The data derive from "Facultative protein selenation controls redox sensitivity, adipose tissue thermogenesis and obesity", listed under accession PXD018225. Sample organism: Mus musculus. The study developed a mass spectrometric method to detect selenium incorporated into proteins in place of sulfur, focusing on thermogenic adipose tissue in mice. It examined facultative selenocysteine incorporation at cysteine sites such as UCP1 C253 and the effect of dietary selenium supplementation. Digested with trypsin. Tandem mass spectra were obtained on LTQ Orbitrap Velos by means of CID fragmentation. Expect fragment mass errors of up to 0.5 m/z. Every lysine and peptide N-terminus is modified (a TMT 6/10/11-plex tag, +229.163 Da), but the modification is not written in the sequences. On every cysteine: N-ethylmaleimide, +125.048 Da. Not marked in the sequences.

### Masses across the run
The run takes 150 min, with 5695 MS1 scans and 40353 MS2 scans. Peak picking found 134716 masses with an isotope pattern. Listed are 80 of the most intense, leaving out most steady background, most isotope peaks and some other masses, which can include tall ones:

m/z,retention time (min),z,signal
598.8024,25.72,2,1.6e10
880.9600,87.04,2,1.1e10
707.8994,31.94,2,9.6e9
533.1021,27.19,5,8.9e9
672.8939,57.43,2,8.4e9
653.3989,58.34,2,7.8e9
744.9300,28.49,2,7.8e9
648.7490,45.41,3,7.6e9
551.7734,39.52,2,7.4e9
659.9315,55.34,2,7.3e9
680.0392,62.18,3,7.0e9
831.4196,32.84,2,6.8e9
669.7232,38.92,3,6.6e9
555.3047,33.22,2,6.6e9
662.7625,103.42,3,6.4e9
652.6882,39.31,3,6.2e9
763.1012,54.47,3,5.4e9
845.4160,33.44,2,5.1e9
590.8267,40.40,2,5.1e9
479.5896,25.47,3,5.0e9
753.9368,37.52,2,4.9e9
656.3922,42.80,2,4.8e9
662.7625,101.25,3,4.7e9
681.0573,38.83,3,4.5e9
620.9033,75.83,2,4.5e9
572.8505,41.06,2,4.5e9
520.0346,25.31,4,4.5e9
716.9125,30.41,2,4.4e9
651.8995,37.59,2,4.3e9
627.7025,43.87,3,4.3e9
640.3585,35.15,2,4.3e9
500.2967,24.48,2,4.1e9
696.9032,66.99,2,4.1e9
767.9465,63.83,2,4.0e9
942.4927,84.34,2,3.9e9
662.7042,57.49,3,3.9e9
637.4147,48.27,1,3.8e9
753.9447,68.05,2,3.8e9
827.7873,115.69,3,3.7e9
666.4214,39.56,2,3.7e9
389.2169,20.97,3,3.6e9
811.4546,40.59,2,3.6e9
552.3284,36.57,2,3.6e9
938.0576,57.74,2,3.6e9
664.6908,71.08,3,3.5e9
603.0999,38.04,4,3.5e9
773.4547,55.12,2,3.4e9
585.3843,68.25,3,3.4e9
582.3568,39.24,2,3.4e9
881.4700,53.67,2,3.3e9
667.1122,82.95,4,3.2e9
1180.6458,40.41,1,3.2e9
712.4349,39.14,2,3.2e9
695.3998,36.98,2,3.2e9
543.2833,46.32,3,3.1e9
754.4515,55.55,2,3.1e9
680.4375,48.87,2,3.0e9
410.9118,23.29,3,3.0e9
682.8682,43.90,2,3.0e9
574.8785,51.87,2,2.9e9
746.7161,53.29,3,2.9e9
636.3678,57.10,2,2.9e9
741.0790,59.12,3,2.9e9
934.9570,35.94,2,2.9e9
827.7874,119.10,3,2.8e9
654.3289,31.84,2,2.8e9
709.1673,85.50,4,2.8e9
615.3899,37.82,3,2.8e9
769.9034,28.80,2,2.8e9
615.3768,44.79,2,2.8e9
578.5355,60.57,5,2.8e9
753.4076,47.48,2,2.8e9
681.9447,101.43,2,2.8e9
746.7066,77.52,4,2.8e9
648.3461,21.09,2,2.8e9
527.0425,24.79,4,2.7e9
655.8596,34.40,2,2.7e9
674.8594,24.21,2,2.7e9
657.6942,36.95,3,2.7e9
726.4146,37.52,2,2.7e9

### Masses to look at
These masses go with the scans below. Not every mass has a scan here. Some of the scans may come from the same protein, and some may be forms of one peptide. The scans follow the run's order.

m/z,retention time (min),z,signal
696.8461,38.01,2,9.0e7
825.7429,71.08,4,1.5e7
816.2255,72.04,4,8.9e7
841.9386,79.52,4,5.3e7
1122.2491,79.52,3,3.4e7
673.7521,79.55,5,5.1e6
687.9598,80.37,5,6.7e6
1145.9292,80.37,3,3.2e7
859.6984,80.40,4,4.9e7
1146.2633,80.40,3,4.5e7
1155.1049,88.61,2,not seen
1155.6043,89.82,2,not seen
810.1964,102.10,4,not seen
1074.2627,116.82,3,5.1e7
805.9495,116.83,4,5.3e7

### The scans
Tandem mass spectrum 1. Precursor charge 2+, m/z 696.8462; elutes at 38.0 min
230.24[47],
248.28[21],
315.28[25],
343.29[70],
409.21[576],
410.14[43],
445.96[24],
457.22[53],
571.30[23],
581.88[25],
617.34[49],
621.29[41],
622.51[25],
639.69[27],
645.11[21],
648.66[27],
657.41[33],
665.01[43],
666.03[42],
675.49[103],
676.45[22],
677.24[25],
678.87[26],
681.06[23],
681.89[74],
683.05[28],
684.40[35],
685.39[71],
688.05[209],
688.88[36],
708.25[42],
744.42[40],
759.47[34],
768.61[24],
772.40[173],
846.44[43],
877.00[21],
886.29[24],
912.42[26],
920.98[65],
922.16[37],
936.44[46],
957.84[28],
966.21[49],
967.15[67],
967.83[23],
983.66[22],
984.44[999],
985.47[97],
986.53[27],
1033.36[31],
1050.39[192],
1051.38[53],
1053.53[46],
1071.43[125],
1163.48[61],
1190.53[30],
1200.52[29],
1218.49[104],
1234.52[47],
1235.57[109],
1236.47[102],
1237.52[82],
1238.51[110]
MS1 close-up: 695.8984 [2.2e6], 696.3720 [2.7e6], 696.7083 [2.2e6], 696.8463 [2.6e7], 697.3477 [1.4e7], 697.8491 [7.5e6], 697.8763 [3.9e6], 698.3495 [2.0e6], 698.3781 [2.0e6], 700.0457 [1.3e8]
Marked peaks:
ion	m/z
a1	315.28
b1	343.29
y3	409.21
y3 13C	410.14
b2	457.22
y5	621.29
a3	657.41
b3	685.39
precursor-H2O²⁺	688.05
y6	708.25
a4	744.42
b4	772.40
y7	936.44
b6	984.44
b6 13C	985.47
y8-NH3	1033.36
y8	1050.39
y8 13C	1051.38
b7-H2O	1053.53
b7	1071.43
a8	1190.53
b8-H2O	1200.52
b8	1218.49
Sequence: LNCSPDSFR
ID confidence: near certain

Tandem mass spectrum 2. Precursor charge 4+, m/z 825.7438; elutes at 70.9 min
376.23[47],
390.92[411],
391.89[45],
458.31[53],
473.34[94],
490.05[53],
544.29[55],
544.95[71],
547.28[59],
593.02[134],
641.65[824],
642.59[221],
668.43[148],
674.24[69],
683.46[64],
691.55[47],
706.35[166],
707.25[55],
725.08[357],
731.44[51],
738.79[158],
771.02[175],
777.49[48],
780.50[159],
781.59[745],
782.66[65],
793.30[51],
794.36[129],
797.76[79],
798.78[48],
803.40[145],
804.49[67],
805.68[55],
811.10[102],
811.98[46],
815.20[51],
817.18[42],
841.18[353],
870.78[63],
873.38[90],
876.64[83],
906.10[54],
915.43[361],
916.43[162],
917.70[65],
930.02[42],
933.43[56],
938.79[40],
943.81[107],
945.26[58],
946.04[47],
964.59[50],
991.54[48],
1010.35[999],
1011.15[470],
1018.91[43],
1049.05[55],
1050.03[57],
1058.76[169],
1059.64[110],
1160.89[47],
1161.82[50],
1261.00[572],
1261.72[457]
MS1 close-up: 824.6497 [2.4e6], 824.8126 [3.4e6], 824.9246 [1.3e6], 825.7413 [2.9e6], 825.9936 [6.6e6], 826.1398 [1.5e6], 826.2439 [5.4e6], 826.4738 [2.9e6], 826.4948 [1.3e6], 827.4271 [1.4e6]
Marked peaks:
ion	m/z
y1	376.23
y5²⁺	390.92
y2	473.34
y9²⁺	593.02
y10²⁺	641.65
y4	683.46
b16³⁺ or y11²⁺	706.35
b17³⁺	738.79
b18³⁺	771.02
y5	780.50
b19³⁺	803.40
b20³⁺	841.18
b21³⁺	873.38
y6-NH3	876.64
b15²⁺	1010.35
b16²⁺	1058.76
b20²⁺	1261.00
Sequence: SGTTDKPRPPPLPSEPPPPLPPLPK
ID confidence: near certain

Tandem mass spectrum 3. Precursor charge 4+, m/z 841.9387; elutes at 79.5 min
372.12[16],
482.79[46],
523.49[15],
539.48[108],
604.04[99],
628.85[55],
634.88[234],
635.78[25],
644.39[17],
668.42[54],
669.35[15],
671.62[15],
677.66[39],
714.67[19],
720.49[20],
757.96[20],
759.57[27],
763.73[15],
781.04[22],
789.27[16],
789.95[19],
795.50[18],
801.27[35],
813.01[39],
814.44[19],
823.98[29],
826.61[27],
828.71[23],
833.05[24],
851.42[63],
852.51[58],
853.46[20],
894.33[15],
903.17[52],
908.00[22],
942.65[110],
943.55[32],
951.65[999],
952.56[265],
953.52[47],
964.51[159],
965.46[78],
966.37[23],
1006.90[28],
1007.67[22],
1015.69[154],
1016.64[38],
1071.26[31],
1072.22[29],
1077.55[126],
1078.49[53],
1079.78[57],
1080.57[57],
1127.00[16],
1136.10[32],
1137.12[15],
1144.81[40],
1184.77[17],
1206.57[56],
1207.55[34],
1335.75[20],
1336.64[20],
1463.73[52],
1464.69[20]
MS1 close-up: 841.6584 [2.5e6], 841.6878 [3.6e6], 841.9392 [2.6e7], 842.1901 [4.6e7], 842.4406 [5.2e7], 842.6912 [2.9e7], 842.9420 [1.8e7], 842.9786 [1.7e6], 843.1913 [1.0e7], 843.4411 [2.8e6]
Marked peaks:
ion	m/z
b7²⁺	539.48
b8²⁺	604.04
y15³⁺	634.88
y4	644.39
y11²⁺	759.57
y12²⁺	823.98
b5	851.42
y14²⁺	903.17
y15-H2O²⁺ or y23-H2O³⁺	942.65
y15²⁺	951.65
b6	964.51
b6 13C	965.46
y16²⁺	1015.69
b7	1077.55
b7 13C	1078.49
b8	1206.57
b8 13C	1207.55
b9	1335.75
b9 13C	1336.64
b10	1463.73
b10 13C	1464.69
Sequence: YEDTLLLEEQPTGENEMVIMRPGNK
ID confidence: very likely

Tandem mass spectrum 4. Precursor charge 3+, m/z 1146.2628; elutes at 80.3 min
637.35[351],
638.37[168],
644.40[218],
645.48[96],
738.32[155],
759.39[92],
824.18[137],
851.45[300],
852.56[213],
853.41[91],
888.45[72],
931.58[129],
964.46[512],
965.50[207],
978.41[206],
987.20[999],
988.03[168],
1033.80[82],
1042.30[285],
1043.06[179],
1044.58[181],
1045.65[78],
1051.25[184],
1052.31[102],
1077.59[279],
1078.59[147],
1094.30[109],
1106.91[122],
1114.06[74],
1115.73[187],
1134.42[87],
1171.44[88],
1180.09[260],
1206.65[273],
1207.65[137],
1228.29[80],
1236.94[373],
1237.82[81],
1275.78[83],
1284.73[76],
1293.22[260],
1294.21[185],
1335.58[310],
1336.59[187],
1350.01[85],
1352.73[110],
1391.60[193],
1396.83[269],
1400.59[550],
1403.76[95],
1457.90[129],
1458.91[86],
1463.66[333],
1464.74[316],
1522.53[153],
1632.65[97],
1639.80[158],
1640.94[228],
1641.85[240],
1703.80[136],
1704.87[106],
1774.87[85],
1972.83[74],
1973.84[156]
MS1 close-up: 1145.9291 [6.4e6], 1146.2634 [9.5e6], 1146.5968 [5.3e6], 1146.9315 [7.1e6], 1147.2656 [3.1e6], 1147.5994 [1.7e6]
Marked peaks:
ion	m/z
b3	637.35
b3 13C	638.37
y4	644.40
y4 13C	645.48
b4	738.32
y11²⁺	759.39
y12²⁺	824.18
b5	851.45
y14²⁺	888.45
y6	931.58
b6	964.46
b6 13C	965.50
y16²⁺	987.20
y7	1044.58
y7 13C	1045.65
y17²⁺	1051.25
b7	1077.59
b7 13C	1078.59
y18²⁺	1115.73
y19²⁺	1180.09
b8	1206.65
b8 13C	1207.65
y20²⁺	1236.94
y21²⁺	1293.22
b9	1335.58
b9 13C	1336.59
y22²⁺	1350.01
b22²⁺	1396.83
y23²⁺	1400.59
y10	1403.76
y24²⁺	1457.90
b10	1463.66
b10 13C	1464.74
y25²⁺	1522.53
y13	1703.80
y13 13C	1704.87
y14	1774.87
y16	1972.83
Sequence: YEDTLLLEEQPTAGENEMVIMRPGNK picked at isotope +1
ID confidence: near certain

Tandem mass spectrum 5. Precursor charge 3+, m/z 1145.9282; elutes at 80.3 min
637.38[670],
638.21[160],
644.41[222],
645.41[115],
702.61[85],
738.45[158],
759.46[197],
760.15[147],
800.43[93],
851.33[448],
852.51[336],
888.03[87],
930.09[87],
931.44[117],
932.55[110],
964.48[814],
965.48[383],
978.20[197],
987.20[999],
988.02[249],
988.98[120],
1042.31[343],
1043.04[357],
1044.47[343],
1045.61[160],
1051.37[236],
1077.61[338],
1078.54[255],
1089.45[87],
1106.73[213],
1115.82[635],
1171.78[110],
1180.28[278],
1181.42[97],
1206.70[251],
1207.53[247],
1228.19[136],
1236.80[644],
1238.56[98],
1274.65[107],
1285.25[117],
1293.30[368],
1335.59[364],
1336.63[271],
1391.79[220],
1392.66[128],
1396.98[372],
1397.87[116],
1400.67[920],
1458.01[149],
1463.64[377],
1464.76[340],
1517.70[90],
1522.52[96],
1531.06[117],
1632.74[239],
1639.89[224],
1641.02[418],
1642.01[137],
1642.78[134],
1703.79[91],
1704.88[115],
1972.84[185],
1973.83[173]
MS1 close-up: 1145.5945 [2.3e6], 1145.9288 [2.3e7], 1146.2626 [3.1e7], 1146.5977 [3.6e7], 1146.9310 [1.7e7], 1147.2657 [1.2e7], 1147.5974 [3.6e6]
Marked peaks:
ion	m/z
b3	637.38
b3 13C	638.21
y4	644.41
y4 13C	645.41
y10²⁺	702.61
y11²⁺	759.46
y5	800.43
b5	851.33
y14²⁺	888.03
y6	931.44
b6	964.48
b6 13C	965.48
y16²⁺	987.20
y7	1044.47
y7 13C	1045.61
y17²⁺	1051.37
b7	1077.61
b7 13C	1078.54
y18-H2O²⁺	1106.73
y18²⁺	1115.82
y19²⁺	1180.28
b8	1206.70
y20²⁺	1236.80
y9	1274.65
y21²⁺	1293.30
b9	1335.59
b9 13C	1336.63
b22²⁺	1396.98
y23²⁺	1400.67
y24²⁺	1458.01
b10	1463.64
b10 13C	1464.76
y11	1517.70
y25²⁺	1522.52
b25²⁺	1531.06
y13	1703.79
y16	1972.84
y16 13C	1973.83
Sequence: YEDTLLLEEQPTAGENEMVIMRPGNK
ID confidence: near certain

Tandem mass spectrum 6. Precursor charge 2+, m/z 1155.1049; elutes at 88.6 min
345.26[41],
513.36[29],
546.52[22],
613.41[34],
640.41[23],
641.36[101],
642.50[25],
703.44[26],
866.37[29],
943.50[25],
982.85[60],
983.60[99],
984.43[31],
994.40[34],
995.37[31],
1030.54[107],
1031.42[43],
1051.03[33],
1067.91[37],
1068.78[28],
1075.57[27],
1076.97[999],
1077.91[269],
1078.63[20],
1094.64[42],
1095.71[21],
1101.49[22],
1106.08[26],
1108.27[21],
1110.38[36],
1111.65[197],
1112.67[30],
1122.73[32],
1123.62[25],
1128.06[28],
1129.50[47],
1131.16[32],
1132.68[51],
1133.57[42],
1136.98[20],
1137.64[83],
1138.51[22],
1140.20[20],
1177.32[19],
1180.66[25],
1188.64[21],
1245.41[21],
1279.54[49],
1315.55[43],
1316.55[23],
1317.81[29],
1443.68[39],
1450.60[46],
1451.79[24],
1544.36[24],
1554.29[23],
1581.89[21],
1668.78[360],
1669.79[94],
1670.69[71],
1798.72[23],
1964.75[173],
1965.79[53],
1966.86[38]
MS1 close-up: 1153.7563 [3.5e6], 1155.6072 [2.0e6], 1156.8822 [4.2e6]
Marked peaks:
ion	m/z
b1	345.26
b3	513.36
a4	613.41
b4	641.36
b4 13C	642.50
b6	866.37
y7	943.50
y16²⁺	982.85
b7	994.40
y8	1030.54
y8 13C	1031.42
y9-H2O	1111.65
y9-H2O 13C	1112.67
y9	1129.50
b8	1180.66
b9	1279.54
y10	1315.55
y10 13C	1316.55
y11	1443.68
b12	1581.89
y13	1668.78
y13 13C	1669.79
y16	1964.75
y16 13C	1965.79
Sequence: DPAQPQQWVSSQVLLCR
ID confidence: near certain

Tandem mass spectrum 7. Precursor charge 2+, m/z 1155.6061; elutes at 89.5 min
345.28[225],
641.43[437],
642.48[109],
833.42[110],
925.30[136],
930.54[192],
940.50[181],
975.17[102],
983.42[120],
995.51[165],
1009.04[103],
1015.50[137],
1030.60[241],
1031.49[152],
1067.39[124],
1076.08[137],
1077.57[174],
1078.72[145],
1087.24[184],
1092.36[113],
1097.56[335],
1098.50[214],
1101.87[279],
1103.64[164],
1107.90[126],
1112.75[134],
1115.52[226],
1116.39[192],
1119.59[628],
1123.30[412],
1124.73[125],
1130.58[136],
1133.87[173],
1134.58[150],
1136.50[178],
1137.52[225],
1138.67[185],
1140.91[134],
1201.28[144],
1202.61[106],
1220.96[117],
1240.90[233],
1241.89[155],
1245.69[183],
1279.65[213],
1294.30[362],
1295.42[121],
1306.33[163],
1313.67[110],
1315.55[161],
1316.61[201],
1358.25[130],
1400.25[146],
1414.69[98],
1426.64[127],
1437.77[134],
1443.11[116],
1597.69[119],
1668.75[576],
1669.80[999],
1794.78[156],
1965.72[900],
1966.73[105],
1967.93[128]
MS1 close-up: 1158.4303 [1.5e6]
Marked peaks: no assignments
Sequence: unidentified

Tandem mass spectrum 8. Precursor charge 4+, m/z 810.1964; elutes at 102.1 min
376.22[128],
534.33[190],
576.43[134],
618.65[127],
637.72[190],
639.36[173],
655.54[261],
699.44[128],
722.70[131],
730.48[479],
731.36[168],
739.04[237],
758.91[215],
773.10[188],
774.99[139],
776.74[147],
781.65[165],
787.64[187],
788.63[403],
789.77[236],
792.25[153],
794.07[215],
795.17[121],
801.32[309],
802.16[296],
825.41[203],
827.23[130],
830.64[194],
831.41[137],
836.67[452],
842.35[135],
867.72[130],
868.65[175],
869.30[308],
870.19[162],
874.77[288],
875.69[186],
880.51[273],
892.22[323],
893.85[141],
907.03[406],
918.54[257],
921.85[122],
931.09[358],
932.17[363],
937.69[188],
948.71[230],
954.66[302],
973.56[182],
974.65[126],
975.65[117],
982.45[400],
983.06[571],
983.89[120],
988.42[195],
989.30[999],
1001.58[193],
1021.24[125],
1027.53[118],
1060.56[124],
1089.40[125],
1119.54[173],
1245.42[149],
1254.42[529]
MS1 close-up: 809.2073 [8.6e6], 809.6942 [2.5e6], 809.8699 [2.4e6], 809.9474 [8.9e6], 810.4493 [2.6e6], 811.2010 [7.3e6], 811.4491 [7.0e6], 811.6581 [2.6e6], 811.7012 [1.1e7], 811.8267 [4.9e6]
Marked peaks:
ion	m/z
y1	376.22
y3	534.33
y5	730.48
y5 13C	731.36
y6	801.32
b10²⁺	825.41
b12²⁺	932.17
y7	948.71
b13²⁺	982.45
b18²⁺	1254.42
Sequence: KNFEVMDLVDVNTPDLM(ox)APVSAK picked at isotope +1
ID confidence: toss-up
Runners-up: KNFEVMDLVDVN(deam)TPDLM(ox)APVSAK [long shot]; KNFEVMDLVDVNTP(ox)DLMAPVSAK picked at isotope +1 [long shot]

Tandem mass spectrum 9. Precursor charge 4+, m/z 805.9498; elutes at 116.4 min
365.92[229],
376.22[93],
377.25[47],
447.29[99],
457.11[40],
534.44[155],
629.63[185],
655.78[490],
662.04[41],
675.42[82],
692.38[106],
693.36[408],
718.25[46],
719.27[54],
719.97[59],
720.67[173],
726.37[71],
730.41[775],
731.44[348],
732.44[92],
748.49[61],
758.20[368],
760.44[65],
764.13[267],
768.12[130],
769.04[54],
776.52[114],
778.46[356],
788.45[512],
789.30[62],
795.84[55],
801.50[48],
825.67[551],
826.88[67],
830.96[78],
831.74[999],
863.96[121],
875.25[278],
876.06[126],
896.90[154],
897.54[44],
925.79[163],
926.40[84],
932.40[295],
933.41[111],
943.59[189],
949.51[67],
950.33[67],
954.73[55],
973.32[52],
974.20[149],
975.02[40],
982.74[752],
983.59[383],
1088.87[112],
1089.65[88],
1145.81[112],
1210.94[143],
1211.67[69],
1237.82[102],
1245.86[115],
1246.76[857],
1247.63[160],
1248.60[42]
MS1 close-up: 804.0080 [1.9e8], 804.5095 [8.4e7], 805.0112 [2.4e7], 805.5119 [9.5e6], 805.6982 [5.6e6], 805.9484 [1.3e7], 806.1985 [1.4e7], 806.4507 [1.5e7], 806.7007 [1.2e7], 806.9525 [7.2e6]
Marked peaks:
ion	m/z
y5²⁺	365.92
y1	376.22
y2	447.29
y3	534.44
y10²⁺	629.63
b7²⁺	662.04
y5	730.41
y5 13C	731.44
b9²⁺	768.12
y6	801.50
b10²⁺	825.67
b11²⁺	875.25
y7 or b12²⁺	932.40
y16²⁺	950.33
b13²⁺	982.74
b15²⁺	1088.87
b17²⁺	1210.94
Sequence: KNFEVMDLVDVNTPDLMAPVSAK
ID confidence: near certain

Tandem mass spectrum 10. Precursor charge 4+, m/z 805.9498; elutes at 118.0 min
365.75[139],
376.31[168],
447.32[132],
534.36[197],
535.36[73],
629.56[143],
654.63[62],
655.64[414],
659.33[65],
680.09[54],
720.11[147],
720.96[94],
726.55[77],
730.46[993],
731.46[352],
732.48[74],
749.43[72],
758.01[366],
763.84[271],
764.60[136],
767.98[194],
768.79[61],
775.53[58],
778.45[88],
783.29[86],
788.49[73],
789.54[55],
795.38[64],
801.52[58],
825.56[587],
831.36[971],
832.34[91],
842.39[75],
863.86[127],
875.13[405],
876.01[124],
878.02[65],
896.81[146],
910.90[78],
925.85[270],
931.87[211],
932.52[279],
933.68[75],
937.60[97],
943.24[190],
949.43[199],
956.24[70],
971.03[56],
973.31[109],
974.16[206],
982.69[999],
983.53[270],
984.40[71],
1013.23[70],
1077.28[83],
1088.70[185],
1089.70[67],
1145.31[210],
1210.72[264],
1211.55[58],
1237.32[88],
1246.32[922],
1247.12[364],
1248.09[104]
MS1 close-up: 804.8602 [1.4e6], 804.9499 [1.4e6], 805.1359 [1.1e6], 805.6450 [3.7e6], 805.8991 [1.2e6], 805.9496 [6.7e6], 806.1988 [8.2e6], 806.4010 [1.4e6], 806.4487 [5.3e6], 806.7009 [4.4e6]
The same precursor as scan 9, but 2 min later. The peaks in common include that scan's b17²⁺, y1, y2, y3, y5, y5²⁺, y6 and y10²⁺.
Marked peaks:
ion	m/z
y5²⁺	365.75
y1	376.31
y2	447.32
y3	534.36
y3 13C	535.36
y10²⁺	629.56
y11²⁺	680.09
y5	730.46
y5 13C	731.46
b9²⁺	767.98
y6	801.52
b10²⁺	825.56
b11²⁺	875.13
b12²⁺	931.87
y7	932.52
y7 13C	933.68
b13²⁺	982.69
b15²⁺	1088.70
b16²⁺	1145.31
b17²⁺	1210.72
b18-H2O²⁺	1237.32
b18²⁺	1246.32
Sequence: KNFEVMDLVDVNTPDLMAPVSAK
ID confidence: near certain

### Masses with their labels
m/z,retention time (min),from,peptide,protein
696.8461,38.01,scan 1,LNCSPDSFR,Sec24b
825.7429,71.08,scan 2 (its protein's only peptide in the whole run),SGTTDKPRPPPLPSEPPPPLPPLPK,Ccnt1 (rests on one peptide)
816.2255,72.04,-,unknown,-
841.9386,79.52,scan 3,YEDTLLLEEQPTGENEMVIMRPGNK,a variant or close relative of Txnip
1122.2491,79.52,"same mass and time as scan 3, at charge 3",YEDTLLLEEQPTGENEMVIMRPGNK,a variant or close relative of Txnip
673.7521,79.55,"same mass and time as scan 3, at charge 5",YEDTLLLEEQPTGENEMVIMRPGNK,a variant or close relative of Txnip
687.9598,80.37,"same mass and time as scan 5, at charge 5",YEDTLLLEEQPTAGENEMVIMRPGNK,Txnip
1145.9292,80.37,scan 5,YEDTLLLEEQPTAGENEMVIMRPGNK,Txnip
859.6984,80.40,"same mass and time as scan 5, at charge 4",YEDTLLLEEQPTAGENEMVIMRPGNK,Txnip
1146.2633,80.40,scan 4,YEDTLLLEEQPTAGENEMVIMRPGNK picked at isotope +1,Txnip
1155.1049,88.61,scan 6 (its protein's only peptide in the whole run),DPAQPQQWVSSQVLLCR,Tmem201 (rests on one peptide)
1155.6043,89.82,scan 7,unknown,-
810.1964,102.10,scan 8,KNFEVMDLVDVNTPDLM(ox)APVSAK picked at isotope +1 (uncertain),"Txnip, if the peptide is right"
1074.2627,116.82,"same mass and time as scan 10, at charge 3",KNFEVMDLVDVNTPDLMAPVSAK,Txnip
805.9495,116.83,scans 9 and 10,KNFEVMDLVDVNTPDLMAPVSAK,Txnip

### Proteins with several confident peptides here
- Scans 3, 4, 5, 9 and 10: 3 peptides of Thioredoxin-interacting protein (Txnip, Q8BG60) or of its close relatives. Scan 8 may belong here too.